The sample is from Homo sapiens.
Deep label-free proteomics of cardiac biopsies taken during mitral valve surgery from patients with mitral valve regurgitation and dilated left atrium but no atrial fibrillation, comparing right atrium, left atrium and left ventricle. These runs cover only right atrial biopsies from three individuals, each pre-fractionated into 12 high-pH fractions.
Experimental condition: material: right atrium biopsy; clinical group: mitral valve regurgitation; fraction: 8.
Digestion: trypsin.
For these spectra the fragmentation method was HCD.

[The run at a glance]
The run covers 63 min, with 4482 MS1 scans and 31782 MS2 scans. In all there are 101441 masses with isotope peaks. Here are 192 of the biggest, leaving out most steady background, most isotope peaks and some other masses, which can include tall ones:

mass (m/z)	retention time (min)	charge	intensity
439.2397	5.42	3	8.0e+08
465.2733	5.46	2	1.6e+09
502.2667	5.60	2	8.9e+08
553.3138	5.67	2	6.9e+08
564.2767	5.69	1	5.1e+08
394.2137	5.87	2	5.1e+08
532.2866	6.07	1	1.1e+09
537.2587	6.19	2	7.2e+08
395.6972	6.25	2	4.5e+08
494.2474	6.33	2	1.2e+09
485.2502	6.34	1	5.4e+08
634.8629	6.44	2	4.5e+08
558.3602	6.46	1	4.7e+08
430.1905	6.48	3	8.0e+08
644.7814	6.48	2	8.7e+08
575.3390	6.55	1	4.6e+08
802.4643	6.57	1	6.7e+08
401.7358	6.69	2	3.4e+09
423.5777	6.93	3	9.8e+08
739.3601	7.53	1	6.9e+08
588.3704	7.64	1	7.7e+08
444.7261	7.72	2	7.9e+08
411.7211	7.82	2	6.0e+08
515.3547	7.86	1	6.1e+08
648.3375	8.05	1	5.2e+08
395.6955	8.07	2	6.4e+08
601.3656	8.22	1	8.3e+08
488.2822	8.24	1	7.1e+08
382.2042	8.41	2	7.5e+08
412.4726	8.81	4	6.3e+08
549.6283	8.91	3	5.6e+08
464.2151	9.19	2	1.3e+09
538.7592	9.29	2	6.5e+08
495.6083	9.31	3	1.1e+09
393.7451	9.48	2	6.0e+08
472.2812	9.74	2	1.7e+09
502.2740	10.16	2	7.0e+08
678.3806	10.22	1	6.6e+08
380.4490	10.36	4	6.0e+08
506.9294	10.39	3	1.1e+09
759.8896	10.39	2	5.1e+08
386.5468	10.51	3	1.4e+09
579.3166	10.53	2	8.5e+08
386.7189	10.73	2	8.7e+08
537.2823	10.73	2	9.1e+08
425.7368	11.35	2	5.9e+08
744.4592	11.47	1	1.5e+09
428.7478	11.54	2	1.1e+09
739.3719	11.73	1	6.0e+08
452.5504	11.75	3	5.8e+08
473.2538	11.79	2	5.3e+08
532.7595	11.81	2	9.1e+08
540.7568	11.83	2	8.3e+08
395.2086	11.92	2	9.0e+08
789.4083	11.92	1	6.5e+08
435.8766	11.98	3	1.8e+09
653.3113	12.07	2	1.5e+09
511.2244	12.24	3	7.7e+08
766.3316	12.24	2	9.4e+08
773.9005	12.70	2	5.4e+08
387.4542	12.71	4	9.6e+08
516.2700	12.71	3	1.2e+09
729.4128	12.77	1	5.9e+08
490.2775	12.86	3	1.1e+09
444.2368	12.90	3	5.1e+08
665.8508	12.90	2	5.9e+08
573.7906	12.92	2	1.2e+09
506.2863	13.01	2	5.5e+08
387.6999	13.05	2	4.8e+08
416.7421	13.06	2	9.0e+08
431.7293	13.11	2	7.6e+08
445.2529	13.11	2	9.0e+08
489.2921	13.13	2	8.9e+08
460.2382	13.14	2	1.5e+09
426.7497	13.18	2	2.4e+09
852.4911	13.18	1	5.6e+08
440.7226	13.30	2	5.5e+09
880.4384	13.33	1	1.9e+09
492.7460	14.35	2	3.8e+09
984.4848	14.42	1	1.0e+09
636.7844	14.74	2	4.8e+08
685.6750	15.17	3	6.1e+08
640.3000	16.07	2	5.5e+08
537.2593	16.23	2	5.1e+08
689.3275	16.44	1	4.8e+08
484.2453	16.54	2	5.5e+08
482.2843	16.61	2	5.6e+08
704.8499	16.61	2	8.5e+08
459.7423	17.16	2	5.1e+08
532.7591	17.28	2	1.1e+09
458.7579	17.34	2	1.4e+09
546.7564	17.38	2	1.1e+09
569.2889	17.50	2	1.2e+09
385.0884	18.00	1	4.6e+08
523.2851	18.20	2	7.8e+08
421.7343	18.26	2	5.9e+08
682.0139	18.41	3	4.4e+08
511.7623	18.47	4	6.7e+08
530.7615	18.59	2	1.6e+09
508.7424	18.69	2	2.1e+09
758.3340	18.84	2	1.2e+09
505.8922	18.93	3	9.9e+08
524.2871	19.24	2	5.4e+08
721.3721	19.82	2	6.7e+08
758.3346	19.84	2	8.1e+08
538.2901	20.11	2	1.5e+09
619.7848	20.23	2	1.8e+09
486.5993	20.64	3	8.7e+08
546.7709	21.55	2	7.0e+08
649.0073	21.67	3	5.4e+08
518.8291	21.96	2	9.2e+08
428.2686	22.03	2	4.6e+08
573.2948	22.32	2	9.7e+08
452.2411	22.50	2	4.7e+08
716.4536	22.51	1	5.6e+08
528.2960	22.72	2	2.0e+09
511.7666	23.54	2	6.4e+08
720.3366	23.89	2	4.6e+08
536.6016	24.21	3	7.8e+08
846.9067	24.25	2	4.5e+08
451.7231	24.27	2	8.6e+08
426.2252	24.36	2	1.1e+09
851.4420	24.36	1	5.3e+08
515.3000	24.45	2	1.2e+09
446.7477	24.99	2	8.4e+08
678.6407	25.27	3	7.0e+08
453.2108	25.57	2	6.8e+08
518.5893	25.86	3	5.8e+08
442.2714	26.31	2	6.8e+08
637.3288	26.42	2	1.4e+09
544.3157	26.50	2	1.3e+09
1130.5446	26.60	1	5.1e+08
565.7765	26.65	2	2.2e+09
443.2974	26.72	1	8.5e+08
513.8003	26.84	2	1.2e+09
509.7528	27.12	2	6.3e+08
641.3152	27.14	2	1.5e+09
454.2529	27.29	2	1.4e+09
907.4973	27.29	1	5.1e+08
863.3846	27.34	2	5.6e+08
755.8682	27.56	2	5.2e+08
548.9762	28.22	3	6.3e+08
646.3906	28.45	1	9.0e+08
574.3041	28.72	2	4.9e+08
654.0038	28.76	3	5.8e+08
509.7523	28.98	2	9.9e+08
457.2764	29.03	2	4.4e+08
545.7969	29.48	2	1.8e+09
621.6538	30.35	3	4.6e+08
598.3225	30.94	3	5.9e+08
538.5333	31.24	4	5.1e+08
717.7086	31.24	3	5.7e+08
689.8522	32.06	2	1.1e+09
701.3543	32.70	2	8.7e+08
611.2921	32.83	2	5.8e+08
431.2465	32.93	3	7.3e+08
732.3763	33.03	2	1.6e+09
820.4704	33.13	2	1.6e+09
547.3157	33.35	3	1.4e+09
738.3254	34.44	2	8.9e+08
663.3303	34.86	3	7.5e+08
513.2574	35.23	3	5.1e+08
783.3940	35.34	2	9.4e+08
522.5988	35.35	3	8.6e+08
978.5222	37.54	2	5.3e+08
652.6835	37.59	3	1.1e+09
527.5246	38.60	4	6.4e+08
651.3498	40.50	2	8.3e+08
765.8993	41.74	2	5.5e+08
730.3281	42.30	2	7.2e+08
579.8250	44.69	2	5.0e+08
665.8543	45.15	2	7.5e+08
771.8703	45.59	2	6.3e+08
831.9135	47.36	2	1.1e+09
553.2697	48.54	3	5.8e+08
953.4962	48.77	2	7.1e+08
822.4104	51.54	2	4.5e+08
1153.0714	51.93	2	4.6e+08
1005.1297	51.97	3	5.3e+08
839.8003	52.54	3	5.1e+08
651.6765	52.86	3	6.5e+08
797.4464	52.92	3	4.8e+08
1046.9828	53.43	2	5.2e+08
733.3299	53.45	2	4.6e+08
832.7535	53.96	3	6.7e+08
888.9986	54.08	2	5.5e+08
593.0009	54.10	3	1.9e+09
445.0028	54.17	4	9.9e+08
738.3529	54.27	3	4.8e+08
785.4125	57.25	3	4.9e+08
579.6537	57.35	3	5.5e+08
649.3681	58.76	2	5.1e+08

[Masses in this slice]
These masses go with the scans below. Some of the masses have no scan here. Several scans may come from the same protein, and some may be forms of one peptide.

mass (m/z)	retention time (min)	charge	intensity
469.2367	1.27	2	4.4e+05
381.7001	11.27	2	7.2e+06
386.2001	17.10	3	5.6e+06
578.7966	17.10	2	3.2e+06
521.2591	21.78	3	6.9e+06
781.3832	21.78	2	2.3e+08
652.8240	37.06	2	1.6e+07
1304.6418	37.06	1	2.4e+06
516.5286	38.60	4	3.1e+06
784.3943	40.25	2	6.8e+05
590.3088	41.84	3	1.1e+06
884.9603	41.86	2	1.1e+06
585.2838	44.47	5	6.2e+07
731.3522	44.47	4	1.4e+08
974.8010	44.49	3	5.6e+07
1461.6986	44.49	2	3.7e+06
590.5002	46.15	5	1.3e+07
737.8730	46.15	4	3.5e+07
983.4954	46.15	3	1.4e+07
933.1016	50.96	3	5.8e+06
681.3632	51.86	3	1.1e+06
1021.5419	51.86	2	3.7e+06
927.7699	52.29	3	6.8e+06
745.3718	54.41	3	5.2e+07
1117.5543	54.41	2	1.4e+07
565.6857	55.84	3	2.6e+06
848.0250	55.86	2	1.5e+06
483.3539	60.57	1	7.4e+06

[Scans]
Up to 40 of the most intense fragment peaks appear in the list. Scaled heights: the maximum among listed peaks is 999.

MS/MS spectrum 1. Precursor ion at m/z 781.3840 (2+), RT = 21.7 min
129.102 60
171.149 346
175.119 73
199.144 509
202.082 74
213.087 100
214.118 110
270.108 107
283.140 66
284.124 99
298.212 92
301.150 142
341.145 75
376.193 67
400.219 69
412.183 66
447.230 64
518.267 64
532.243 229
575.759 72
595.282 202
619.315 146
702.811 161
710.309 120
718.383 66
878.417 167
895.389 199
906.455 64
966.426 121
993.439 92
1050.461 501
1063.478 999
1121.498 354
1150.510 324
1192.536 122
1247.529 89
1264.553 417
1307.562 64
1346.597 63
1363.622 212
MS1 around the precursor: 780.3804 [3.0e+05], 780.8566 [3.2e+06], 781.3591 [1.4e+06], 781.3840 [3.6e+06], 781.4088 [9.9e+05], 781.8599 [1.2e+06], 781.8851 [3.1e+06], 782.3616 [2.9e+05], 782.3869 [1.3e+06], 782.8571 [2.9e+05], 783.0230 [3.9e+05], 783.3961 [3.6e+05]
Best hit: VVVNSPANADYQER (prob. 0.99)
Protein: Isoform 2 of LIM domain-binding protein 3 (LDB3, O75112-2)
Fragment ions: 171.149 = a(2)+, 175.119 = y(1)+, 199.144 = b(2)+, 202.082 = int. NS, 214.118 = int. VN, 283.140 = int. PAN, 298.212 = b(3)+, 301.150 = int. VNS, 400.219 = int. VVNS, 532.243 = y(9)++, 575.759 = y(10)++, 595.282 = y(4)+, 710.309 = y(5)+, 895.389 = y(7)+, 966.426 = y(8)+, 1063.478 = y(9)+, 1150.510 = y(10)+, 1247.529 = y(11)-NH3+, 1264.553 = y(11)+, 1346.597 = y(12)-NH3+, 1363.622 = y(12)+
Likely also present: VGPDAAGDC(cam)VTAASGGR (2+, m/z 780.86): 376.193 = y(4)+, 447.230 = y(5)+, 518.267 = y(6)+, 619.315 = y(7)+, 718.383 = y(8)+, 878.417 = y(9)+, 993.439 = y(10)+, 1050.461 = y(11)+, 1121.498 = y(12)+, 1192.536 = y(13)+, 1307.562 = y(14)+

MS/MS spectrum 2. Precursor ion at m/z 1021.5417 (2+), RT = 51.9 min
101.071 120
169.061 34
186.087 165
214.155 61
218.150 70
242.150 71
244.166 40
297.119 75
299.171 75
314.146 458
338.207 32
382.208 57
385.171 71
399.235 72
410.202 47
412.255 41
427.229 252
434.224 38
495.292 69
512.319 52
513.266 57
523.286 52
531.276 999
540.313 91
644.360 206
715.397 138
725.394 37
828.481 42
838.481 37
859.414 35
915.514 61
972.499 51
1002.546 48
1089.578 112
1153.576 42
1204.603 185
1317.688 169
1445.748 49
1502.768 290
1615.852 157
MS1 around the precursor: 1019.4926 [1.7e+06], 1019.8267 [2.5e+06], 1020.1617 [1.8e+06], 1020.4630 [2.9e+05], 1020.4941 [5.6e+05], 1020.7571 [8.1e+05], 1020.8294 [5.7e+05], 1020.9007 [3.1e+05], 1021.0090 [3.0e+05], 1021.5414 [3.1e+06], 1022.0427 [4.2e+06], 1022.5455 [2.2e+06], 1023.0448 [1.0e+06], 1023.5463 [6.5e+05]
Best hit: GQQILGQLDSSSLALPSEAK (prob. 0.99)
Protein: Plakophilin-2 (PKP2, Q99959)
Fragment ions: 101.071 = Q immonium, 169.061 = b(2)-NH3+, 186.087 = b(2)+, 214.155 = int. QI-CO, 218.150 = y(2)+, 242.150 = int. QI, 297.119 = b(3)-NH3+, 299.171 = int. LGQ, 314.146 = b(3)+, 385.171 = int. PSEA, 399.235 = a(4)+, 410.202 = b(4)-NH3+, 412.255 = int. QILG, 427.229 = b(4)+, 434.224 = y(4)+, 512.319 = a(5)+, 513.266 = y(5)-H2O+, 523.286 = b(5)-NH3+, 531.276 = y(5)+, 540.313 = b(5)+, 644.360 = y(6)+, 715.397 = y(7)+, 725.394 = b(7)+, 828.481 = y(8)+, 838.481 = b(8)+, 915.514 = y(9)+, 1002.546 = y(10)+, 1089.578 = y(11)+, 1204.603 = y(12)+, 1317.688 = y(13)+, 1445.748 = y(14)+, 1502.768 = y(15)+, 1615.852 = y(16)+

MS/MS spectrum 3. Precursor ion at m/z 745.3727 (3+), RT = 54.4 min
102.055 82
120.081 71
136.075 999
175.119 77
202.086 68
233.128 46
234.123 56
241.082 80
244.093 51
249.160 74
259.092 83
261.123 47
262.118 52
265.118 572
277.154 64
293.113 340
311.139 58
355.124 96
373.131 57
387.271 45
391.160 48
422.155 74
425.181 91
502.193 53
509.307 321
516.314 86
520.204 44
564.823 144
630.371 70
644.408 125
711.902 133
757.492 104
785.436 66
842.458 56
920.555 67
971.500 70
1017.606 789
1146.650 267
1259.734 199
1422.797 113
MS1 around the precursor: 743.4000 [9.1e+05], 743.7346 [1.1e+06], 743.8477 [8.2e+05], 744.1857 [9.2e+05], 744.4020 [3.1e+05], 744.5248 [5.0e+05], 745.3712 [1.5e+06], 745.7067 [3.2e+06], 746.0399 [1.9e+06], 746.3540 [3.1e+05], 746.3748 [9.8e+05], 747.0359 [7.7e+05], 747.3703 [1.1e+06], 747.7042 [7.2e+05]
Best hit: YEEENFYLEPYLKEVIR (prob. 0.99)
Protein: Cytochrome b-c1 complex subunit 7 (UQCRB, P14927)
Fragment ions: 102.055 = E immonium, 120.081 = F immonium, 136.075 = Y immonium, 175.119 = y(1)+, 233.128 = int. PY-CO, 234.123 = int. NF-CO, 241.082 = int. EE-H2O, 244.093 = int. EN, 249.160 = int. YL-CO, 259.092 = int. EE, 261.123 = int. PY, 262.118 = int. NF, 265.118 = a(2)+, 277.154 = int. YL, 293.113 = b(2)+, 311.139 = int. FY, 387.271 = y(3)+, 391.160 = int. ENF, 422.155 = b(3)+, 425.181 = int. NFY, 509.307 = y(8)++, 516.314 = y(4)+, 520.204 = int. EENF, 564.823 = y(9)-H2O++, 630.371 = y(10)++, 644.408 = y(5)+, 711.902 = y(11)++, 757.492 = y(6)+, 785.436 = y(12)++, 842.458 = y(13)++, 920.555 = y(7)+, 971.500 = y(15)++, 1017.606 = y(8)+, 1146.650 = y(9)+, 1259.734 = y(10)+, 1422.797 = y(11)+

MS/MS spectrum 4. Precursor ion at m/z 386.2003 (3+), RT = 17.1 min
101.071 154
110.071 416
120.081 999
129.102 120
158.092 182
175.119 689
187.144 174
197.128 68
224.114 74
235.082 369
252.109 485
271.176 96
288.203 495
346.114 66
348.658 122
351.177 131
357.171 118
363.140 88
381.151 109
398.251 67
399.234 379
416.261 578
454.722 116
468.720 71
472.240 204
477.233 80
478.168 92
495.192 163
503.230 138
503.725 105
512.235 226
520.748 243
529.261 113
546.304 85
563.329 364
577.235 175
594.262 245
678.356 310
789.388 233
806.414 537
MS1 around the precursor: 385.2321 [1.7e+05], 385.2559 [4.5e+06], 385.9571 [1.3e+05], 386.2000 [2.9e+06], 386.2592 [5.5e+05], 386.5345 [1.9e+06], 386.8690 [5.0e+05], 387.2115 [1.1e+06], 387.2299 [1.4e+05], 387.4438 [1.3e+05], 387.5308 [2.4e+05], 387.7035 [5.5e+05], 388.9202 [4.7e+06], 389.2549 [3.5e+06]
Best hit: VNHQDFQLR (prob. 0.99)
Protein: Isoform 3 of Xaa-Pro aminopeptidase 1 (XPNPEP1, Q9NQW7-3)
Fragment ions: 101.071 = Q immonium, 110.071 = H immonium, 120.081 = F immonium, 158.092 = y(1)-NH3+, 175.119 = y(1)+, 224.114 = int. NH-CO, 252.109 = int. NH, 271.176 = y(2)-NH3+, 288.203 = y(2)+, 351.177 = b(3)+, 381.151 = int. HQD, 398.251 = y(3)-H2O+, 399.234 = y(3)-NH3+, 416.261 = y(3)+, 472.240 = y(7)++, 495.192 = int. NHQD, 520.748 = y(8)-NH3++, 529.261 = y(8)++, 546.304 = y(4)-NH3+, 563.329 = y(4)+, 577.235 = b(5)-NH3+, 594.262 = b(5)+, 678.356 = y(5)+, 789.388 = y(6)-NH3+, 806.414 = y(6)+

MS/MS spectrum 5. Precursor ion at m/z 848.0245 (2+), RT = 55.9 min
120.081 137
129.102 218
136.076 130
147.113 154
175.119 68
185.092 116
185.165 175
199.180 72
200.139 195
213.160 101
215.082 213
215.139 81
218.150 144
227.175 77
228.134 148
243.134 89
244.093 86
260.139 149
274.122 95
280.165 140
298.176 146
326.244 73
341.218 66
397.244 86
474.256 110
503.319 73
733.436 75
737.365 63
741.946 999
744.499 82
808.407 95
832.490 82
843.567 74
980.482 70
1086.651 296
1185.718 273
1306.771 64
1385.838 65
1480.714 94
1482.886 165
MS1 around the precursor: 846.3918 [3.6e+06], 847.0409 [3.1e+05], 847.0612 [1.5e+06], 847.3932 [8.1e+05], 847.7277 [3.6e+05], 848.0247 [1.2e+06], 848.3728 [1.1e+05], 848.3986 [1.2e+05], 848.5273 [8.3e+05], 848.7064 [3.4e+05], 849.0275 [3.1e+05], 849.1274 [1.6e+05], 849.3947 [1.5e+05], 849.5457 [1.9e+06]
Best hit: VLPSIVNEVLKSVVAK (prob. 0.99)
Protein: Prohibitin-2 (PHB2, Q99623)
Fragment ions: 129.102 = y(1)-H2O+, 147.113 = y(1)+, 185.092 = int. PS, 185.165 = a(2)+, 200.139 = y(2)-H2O+, 213.160 = b(2)+, 218.150 = y(2)+, 244.093 = int. NE, 280.165 = int. LPS-H2O, 298.176 = int. LPS, 397.244 = b(4)+, 503.319 = y(5)+, 733.436 = y(14)-NH3++, 741.946 = y(14)++, 744.499 = y(7)+, 843.567 = y(8)+, 1086.651 = y(10)+, 1185.718 = y(11)+, 1385.838 = y(13)+, 1482.886 = y(14)+

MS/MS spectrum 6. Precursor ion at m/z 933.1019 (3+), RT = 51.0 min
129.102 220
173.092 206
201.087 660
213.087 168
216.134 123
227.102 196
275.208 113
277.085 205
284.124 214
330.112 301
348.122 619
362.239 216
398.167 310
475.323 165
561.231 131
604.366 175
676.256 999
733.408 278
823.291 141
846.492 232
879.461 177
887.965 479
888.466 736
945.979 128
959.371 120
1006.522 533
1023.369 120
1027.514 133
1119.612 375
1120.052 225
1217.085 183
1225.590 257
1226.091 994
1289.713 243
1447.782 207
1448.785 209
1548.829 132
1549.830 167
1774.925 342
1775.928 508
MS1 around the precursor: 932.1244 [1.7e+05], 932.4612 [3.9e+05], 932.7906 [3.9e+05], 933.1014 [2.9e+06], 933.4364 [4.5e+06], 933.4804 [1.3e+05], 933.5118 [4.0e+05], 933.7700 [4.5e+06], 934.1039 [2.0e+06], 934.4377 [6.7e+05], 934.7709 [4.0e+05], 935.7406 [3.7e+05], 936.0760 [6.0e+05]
Best hit: AEM(ox)PDGQYDPETGTGLLC(cam)IEELSKK (prob. 0.99)
Protein: Myomesin-3 (MYOM3, Q5VTT5)
Fragment ions: 129.102 = y(1)-H2O+, 173.092 = a(2)+, 201.087 = b(2)+, 213.087 = int. PD, 216.134 = int. SK, 227.102 = int. PE, 275.208 = y(2)+, 277.085 = int. EM(ox), 284.124 = b(3)-CH4SO+, 330.112 = b(3)-H2O+, 348.122 = b(3)+, 362.239 = y(3)+, 398.167 = int. PDGQ, 475.323 = y(4)+, 561.231 = int. PDGQY, 604.366 = y(5)+, 676.256 = int. PDGQYD, 733.408 = y(6)+, 846.492 = y(7)+, 887.965 = y(16)++, 888.466 = y(16)++ isotope, 959.371 = b(9)-CH4SO+, 1006.522 = y(8)+, 1023.369 = b(9)+, 1119.612 = y(9)+, 1217.085 = y(22)-NH3++, 1225.590 = y(22)++, 1289.713 = y(11)+, 1447.782 = y(13)+, 1448.785 = y(13)+ isotope, 1548.829 = y(14)+, 1549.830 = y(14)+ isotope, 1774.925 = y(16)+, 1775.928 = y(16)+ isotope

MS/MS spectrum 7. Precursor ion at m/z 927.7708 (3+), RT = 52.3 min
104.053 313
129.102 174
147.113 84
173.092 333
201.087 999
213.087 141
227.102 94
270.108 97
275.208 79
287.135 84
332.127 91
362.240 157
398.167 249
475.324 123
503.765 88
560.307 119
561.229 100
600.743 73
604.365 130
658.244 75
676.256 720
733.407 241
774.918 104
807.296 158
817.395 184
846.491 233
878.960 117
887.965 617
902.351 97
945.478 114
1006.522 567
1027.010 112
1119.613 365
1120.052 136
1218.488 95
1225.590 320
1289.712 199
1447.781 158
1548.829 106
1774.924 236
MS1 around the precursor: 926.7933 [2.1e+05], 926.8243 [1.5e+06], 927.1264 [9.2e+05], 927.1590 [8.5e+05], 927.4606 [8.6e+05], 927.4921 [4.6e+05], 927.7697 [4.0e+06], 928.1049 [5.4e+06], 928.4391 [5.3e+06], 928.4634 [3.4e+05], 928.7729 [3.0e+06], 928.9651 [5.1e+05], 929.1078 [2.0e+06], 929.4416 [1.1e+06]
Against scan 6, this peptide measures about 15.99 Da lighter. Recurring here: that scan's y(8)+, y(9)+, y(11)+, y(13)+, y(14)+, y(16)+, y(16)++ and y(22)++. Shifted by that mass: that scan's b(3)+ to 332.127.
Best hit: AEMPDGQYDPETGTGLLC(cam)IEELSKK (prob. 0.99)
Protein: Myomesin-3 (MYOM3, Q5VTT5)
Fragment ions: 104.053 = M immonium, 129.102 = y(1)-H2O+, 147.113 = y(1)+, 173.092 = a(2)+, 201.087 = b(2)+, 213.087 = int. PD, 227.102 = int. PE, 270.108 = int. PDG, 275.208 = y(2)+, 332.127 = b(3)+, 362.240 = y(3)+, 398.167 = int. PDGQ, 475.324 = y(4)+, 503.765 = y(8)++, 560.307 = y(9)++, 561.229 = int. PDGQY, 604.365 = y(5)+, 676.256 = int. PDGQYD, 733.407 = y(6)+, 774.918 = y(14)++, 817.395 = y(22)+++, 846.491 = y(7)+, 878.960 = y(16)-H2O++, 887.965 = y(16)++, 945.478 = y(17)++, 1006.522 = y(8)+, 1027.010 = y(18)++, 1119.613 = y(9)+, 1225.590 = y(22)++, 1289.712 = y(11)+, 1447.781 = y(13)+, 1548.829 = y(14)+, 1774.924 = y(16)+

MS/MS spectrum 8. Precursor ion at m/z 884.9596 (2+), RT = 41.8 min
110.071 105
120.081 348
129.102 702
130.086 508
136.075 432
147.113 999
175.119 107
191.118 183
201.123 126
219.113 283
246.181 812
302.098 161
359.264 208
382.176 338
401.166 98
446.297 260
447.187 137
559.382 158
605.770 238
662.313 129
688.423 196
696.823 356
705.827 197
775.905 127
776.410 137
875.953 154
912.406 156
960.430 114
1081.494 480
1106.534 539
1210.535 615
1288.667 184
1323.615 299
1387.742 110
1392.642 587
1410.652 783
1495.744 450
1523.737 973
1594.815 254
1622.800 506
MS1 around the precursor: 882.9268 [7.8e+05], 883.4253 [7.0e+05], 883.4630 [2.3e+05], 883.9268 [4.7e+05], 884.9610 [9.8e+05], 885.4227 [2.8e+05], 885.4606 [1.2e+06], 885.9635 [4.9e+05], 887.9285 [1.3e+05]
Best hit: FAYVAEREDELSLVK (prob. 0.99)
Protein: Cytoplasmic protein NCK2 (NCK2, O43639)
Fragment ions: 120.081 = F immonium, 129.102 = y(1)-H2O+, 130.086 = y(1)-NH3+, 136.075 = Y immonium, 147.113 = y(1)+, 191.118 = a(2)+, 201.123 = int. LS, 219.113 = b(2)+, 246.181 = y(2)+, 359.264 = y(3)+, 382.176 = b(3)+, 446.297 = y(4)+, 559.382 = y(5)+, 605.770 = b(10)++, 662.313 = b(11)++, 688.423 = y(6)+, 696.823 = b(12)-H2O++, 705.827 = b(12)++, 775.905 = y(13)++, 776.410 = y(13)++ isotope, 875.953 = prec-H2O++, 1081.494 = b(9)+, 1210.535 = b(10)+, 1288.667 = y(11)+, 1323.615 = b(11)+, 1387.742 = y(12)+, 1392.642 = b(12)-H2O+, 1410.652 = b(12)+, 1495.744 = a(13)+, 1523.737 = b(13)+, 1594.815 = a(14)+, 1622.800 = b(14)+

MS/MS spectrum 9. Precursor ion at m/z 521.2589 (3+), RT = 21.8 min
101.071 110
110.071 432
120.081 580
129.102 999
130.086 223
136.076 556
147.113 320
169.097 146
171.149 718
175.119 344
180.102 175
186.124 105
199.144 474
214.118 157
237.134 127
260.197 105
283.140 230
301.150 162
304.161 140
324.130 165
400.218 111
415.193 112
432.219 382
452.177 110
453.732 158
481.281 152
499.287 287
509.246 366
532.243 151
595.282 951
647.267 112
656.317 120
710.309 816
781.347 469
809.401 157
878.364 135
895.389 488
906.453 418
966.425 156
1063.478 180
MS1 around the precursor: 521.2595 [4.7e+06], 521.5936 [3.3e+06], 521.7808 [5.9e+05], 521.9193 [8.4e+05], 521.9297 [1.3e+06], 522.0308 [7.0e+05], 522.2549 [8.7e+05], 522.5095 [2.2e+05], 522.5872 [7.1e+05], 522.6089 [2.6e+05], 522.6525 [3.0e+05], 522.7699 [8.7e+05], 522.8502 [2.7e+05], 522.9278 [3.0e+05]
Same neutral mass as scan 1, in a different charge state and at about the same time. Recurring here: scan 1's b(2)+, y(1)+, y(4)+, y(5)+, y(7)+, y(8)+, y(9)+ and y(9)++.
Best hit: VVVNSPANADYQER (prob. 0.99)
Protein: Isoform 2 of LIM domain-binding protein 3 (LDB3, O75112-2)
Fragment ions: 101.071 = Q immonium, 136.076 = Y immonium, 169.097 = int. PA, 171.149 = a(2)+, 175.119 = y(1)+, 186.124 = int. VN-CO, 199.144 = b(2)+, 214.118 = int. VN, 283.140 = int. PAN, 301.150 = int. VNS, 304.161 = y(2)+, 400.218 = int. VVNS, 415.193 = y(3)-NH3+, 432.219 = y(3)+, 481.281 = b(5)-H2O+, 499.287 = b(5)+, 532.243 = y(9)++, 595.282 = y(4)+, 710.309 = y(5)+, 781.347 = y(6)+, 878.364 = y(7)-NH3+, 895.389 = y(7)+, 966.425 = y(8)+, 1063.478 = y(9)+

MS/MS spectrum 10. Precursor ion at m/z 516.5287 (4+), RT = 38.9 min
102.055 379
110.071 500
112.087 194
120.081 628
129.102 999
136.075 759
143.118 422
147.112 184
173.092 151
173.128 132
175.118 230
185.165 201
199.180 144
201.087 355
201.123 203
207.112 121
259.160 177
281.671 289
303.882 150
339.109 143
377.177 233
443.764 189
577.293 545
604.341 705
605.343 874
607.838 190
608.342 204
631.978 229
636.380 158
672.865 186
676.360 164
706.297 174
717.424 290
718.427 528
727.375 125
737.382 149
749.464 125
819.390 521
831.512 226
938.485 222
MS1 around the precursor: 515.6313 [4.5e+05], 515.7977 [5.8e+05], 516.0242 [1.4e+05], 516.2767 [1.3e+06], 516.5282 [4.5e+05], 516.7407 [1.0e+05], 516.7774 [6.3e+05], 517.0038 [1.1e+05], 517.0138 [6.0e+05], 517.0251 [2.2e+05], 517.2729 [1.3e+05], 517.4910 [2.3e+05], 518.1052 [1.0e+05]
Best hit: none found

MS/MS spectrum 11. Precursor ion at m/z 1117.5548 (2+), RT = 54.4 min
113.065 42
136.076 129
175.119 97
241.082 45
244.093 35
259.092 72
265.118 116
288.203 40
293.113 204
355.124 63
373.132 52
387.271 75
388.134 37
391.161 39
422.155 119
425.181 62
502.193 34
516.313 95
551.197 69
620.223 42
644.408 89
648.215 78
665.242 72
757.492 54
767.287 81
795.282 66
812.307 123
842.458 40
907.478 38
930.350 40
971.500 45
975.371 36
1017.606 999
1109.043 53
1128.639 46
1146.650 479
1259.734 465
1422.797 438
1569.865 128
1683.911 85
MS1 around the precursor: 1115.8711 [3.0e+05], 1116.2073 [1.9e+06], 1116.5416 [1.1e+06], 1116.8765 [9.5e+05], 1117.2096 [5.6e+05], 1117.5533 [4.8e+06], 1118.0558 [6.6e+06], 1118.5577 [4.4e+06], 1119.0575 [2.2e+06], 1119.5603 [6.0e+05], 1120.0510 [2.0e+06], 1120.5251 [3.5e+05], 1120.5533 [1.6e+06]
The same neutral mass as scan 3, at another charge and at about the same time. The peaks in common include scan 3's y(5)+, y(6)+, y(8)+, y(9)+, y(10)+, y(11)+, y(13)++ and y(15)++.
Best hit: YEEENFYLEPYLKEVIR (prob. 0.99)
Protein: Cytochrome b-c1 complex subunit 7 (UQCRB, P14927)
Fragment ions: 136.076 = Y immonium, 175.119 = y(1)+, 241.082 = int. EE-H2O, 244.093 = int. EN, 259.092 = int. EE, 265.118 = a(2)+, 288.203 = y(2)+, 293.113 = b(2)+, 355.124 = int. EEN-H2O, 373.132 = int. EEN, 387.271 = y(3)+, 388.134 = int. EEE, 391.161 = int. ENF, 422.155 = b(3)+, 425.181 = int. NFY, 516.313 = y(4)+, 551.197 = b(4)+, 644.408 = y(5)+, 648.215 = b(5)-NH3+, 665.242 = b(5)+, 757.492 = y(6)+, 795.282 = b(6)-NH3+, 812.307 = b(6)+, 842.458 = y(13)++, 971.500 = y(15)++, 975.371 = b(7)+, 1017.606 = y(8)+, 1109.043 = prec-NH3++, 1128.639 = y(9)-H2O+, 1146.650 = y(9)+, 1259.734 = y(10)+, 1422.797 = y(11)+, 1569.865 = y(12)+, 1683.911 = y(13)+

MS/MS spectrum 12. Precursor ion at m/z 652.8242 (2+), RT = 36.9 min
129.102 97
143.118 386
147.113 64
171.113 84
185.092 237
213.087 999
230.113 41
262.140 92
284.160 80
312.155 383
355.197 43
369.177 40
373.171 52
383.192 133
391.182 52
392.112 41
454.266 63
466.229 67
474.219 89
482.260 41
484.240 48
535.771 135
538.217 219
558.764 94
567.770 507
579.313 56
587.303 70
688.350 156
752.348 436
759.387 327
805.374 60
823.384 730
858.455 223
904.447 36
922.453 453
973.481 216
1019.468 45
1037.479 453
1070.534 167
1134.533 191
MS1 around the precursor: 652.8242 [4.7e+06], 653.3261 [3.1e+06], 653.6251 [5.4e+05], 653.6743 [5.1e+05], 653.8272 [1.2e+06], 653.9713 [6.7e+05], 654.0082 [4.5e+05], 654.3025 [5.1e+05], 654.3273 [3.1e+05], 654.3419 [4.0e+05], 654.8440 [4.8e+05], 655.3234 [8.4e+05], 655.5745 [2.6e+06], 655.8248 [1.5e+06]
Best hit: GLPDVATIM(ox)EDK (prob. 0.99)
Protein: Myomesin-3 (MYOM3, Q5VTT5)
Fragment ions: 129.102 = y(1)-H2O+, 143.118 = a(2)+, 147.113 = y(1)+, 171.113 = b(2)+, 185.092 = int. PD-CO, 213.087 = int. PD, 262.140 = y(2)+, 312.155 = int. PDV, 355.197 = a(4)+, 373.171 = y(3)-H2O+, 383.192 = b(4)+, 391.182 = y(3)+, 392.112 = int. M(ox)ED, 454.266 = a(5)+, 474.219 = y(4)-CH4SO+, 482.260 = b(5)+, 484.240 = int. PDVAT, 535.771 = y(10)-CH4SO++, 538.217 = y(4)+, 558.764 = y(10)-H2O++, 567.770 = y(10)++, 587.303 = y(5)-CH4SO+, 688.350 = y(6)-CH4SO+, 752.348 = y(6)+, 759.387 = y(7)-CH4SO+, 805.374 = y(7)-H2O+, 823.384 = y(7)+, 858.455 = y(8)-CH4SO+, 904.447 = y(8)-H2O+, 922.453 = y(8)+, 973.481 = y(9)-CH4SO+, 1019.468 = y(9)-H2O+, 1037.479 = y(9)+, 1070.534 = y(10)-CH4SO+, 1134.533 = y(10)+

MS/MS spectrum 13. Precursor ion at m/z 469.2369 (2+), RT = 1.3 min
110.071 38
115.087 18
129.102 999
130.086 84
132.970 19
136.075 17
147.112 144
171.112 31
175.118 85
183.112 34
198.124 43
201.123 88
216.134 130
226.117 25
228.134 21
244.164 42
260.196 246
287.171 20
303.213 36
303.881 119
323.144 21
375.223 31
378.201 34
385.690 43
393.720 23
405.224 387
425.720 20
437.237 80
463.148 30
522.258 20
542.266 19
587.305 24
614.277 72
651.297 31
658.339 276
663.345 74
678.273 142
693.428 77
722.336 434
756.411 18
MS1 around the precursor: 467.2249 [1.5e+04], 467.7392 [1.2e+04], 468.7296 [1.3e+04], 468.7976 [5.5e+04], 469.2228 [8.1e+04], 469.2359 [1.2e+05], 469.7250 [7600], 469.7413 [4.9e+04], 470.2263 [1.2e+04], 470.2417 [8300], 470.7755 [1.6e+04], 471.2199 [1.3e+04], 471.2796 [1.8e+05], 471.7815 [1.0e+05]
Best hit: SKAEM(ox)DLK (prob. 0.99)
Protein: MYND-type zinc finger-containing chromatin reader ZMYND8 (ZMYND8, Q9ULU4)
Fragment ions: 129.102 = y(1)-H2O+, 130.086 = y(1)-NH3+, 147.112 = y(1)+, 198.124 = b(2)-H2O+, 216.134 = b(2)+, 260.196 = y(2)+, 287.171 = b(3)+, 375.223 = y(3)+, 393.720 = y(7)-CH4SO++, 425.720 = y(7)++, 437.237 = prec-CH4SO++, 463.148 = int. AEM(ox)D, 522.258 = y(4)+, 587.305 = y(5)-CH4SO+, 614.277 = b(6)-CH4SO+, 651.297 = y(5)+, 658.339 = y(6)-CH4SO+, 678.273 = b(6)+, 722.336 = y(6)+

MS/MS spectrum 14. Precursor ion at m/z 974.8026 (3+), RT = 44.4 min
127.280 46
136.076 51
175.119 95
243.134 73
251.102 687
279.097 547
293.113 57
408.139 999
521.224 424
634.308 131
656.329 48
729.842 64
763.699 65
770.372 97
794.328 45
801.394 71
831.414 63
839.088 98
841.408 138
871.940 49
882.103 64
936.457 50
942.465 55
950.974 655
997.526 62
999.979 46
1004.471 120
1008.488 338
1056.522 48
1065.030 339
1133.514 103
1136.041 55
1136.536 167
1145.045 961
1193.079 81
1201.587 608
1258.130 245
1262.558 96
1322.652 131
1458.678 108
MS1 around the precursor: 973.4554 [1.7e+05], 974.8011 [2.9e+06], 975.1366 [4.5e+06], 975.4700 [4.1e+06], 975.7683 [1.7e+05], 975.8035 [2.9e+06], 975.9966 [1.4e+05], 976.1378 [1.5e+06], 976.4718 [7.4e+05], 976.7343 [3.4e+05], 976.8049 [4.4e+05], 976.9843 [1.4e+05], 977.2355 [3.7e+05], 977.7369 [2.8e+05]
Best hit: DYELLC(cam)LDGTRKPVEEYANC(cam)HLAR (prob. 0.99)
Protein: Serotransferrin (TF, P02787)
Fragment ions: 136.076 = Y immonium, 175.119 = y(1)+, 243.134 = int. EL, 251.102 = a(2)+, 279.097 = b(2)+, 293.113 = int. YE, 408.139 = b(3)+, 521.224 = b(4)+, 634.308 = b(5)+, 656.329 = y(5)+, 729.842 = y(12)++, 770.372 = y(6)+, 839.088 = y(21)+++, 841.408 = y(7)+, 871.940 = y(14)++, 882.103 = y(22)+++, 936.457 = y(23)+++, 942.465 = y(16)-NH3++, 950.974 = y(16)++, 999.979 = y(17)-NH3++, 1004.471 = y(8)+, 1008.488 = y(17)++, 1056.522 = y(18)-NH3++, 1065.030 = y(18)++, 1133.514 = y(9)+, 1136.041 = y(19)-H2O++, 1136.536 = y(19)-NH3++, 1145.045 = y(19)++, 1193.079 = y(20)-NH3++, 1201.587 = y(20)++, 1258.130 = y(21)++, 1262.558 = y(10)+, 1322.652 = y(22)++, 1458.678 = y(12)+

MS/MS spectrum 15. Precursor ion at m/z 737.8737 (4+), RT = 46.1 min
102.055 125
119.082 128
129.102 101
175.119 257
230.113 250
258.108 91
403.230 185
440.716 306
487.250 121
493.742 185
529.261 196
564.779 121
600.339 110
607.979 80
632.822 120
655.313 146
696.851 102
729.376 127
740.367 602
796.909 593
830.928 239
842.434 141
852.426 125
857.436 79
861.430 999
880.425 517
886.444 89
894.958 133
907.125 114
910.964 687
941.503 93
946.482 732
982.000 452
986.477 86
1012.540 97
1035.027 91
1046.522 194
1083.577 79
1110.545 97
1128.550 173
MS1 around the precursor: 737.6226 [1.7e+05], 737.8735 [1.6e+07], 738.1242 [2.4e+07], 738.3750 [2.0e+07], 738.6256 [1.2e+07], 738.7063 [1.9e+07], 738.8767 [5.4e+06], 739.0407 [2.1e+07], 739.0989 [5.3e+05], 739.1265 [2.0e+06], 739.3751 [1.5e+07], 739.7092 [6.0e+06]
Best hit: TQKEIEQEAAVELSQLRDPQHDLDR (prob. 0.99)
Protein: Cytochrome b-c1 complex subunit Rieske, mitochondrial (UQCRFS1, P47985)
Fragment ions: 102.055 = E immonium, 175.119 = y(1)+, 230.113 = b(2)+, 258.108 = int. EQ, 403.230 = y(3)+, 440.716 = y(7)++, 487.250 = b(4)+, 493.742 = b(8)++, 529.261 = b(9)++, 564.779 = b(10)++, 600.339 = b(5)+, 632.822 = y(10)++, 655.313 = y(5)+, 696.851 = y(11)++, 729.376 = b(6)+, 740.367 = y(12)++, 796.909 = y(13)++, 852.426 = y(14)-H2O++, 857.436 = b(7)+, 861.430 = y(14)++, 880.425 = y(7)+, 907.125 = y(23)+++, 910.964 = y(15)++, 946.482 = y(16)++, 982.000 = y(17)++, 986.477 = b(8)+, 1035.027 = b(18)++, 1046.522 = y(18)++, 1110.545 = y(19)++, 1128.550 = b(10)+

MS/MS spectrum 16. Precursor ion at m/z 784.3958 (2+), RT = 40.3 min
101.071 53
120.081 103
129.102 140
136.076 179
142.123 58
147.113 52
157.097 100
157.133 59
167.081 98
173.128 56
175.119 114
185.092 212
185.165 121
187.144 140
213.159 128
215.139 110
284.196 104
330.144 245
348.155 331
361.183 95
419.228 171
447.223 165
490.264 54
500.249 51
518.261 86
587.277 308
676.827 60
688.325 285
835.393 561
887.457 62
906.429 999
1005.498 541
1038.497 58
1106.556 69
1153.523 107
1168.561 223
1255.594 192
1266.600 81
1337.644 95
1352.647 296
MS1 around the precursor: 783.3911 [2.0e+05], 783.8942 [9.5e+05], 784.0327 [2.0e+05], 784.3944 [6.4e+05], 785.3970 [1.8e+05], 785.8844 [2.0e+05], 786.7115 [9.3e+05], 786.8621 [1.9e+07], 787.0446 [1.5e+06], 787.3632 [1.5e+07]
Best hit: not identified

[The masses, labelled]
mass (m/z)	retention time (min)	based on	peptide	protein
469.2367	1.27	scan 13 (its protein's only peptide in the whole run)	SKAEM(ox)DLK	ZMYND8 (rests on one peptide)
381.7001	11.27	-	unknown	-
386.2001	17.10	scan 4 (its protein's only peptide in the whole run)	VNHQDFQLR	XPNPEP1 (rests on one peptide)
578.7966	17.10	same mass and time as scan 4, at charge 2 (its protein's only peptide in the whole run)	VNHQDFQLR	XPNPEP1 (rests on one peptide)
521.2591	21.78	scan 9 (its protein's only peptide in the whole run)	VVVNSPANADYQER	LDB3 (rests on one peptide)
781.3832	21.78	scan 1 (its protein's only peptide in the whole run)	VVVNSPANADYQER	LDB3 (rests on one peptide)
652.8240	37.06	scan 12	GLPDVATIM(ox)EDK	MYOM3
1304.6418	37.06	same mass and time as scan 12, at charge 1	GLPDVATIM(ox)EDK	MYOM3
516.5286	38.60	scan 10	unknown	-
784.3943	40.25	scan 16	unknown	-
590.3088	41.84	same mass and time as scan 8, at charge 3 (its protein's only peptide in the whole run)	FAYVAEREDELSLVK	NCK2 (rests on one peptide)
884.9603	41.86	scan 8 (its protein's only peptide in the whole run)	FAYVAEREDELSLVK	NCK2 (rests on one peptide)
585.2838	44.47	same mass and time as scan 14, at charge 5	DYELLC(cam)LDGTRKPVEEYANC(cam)HLAR	TF
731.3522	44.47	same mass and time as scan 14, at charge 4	DYELLC(cam)LDGTRKPVEEYANC(cam)HLAR	TF
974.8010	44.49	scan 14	DYELLC(cam)LDGTRKPVEEYANC(cam)HLAR	TF
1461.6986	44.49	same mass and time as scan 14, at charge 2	DYELLC(cam)LDGTRKPVEEYANC(cam)HLAR	TF
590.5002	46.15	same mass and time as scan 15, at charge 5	TQKEIEQEAAVELSQLRDPQHDLDR	UQCRFS1
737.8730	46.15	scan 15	TQKEIEQEAAVELSQLRDPQHDLDR	UQCRFS1
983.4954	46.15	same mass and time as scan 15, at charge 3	TQKEIEQEAAVELSQLRDPQHDLDR	UQCRFS1
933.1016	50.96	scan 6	AEM(ox)PDGQYDPETGTGLLC(cam)IEELSKK	MYOM3
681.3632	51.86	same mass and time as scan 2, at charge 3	GQQILGQLDSSSLALPSEAK	PKP2
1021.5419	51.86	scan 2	GQQILGQLDSSSLALPSEAK	PKP2
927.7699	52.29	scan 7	AEMPDGQYDPETGTGLLC(cam)IEELSKK	MYOM3
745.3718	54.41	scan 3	YEEENFYLEPYLKEVIR	UQCRB
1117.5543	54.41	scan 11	YEEENFYLEPYLKEVIR	UQCRB
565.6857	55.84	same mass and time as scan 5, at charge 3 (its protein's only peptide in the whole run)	VLPSIVNEVLKSVVAK	PHB2 (rests on one peptide)
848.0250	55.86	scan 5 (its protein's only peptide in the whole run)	VLPSIVNEVLKSVVAK	PHB2 (rests on one peptide)
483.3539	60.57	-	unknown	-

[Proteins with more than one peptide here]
- Scans 6, 7 and 12: 2 peptides of Myomesin-3 (MYOM3, Q5VTT5). These scans cover residues 1158-1182 and 1339-1350 of its 1437 residues.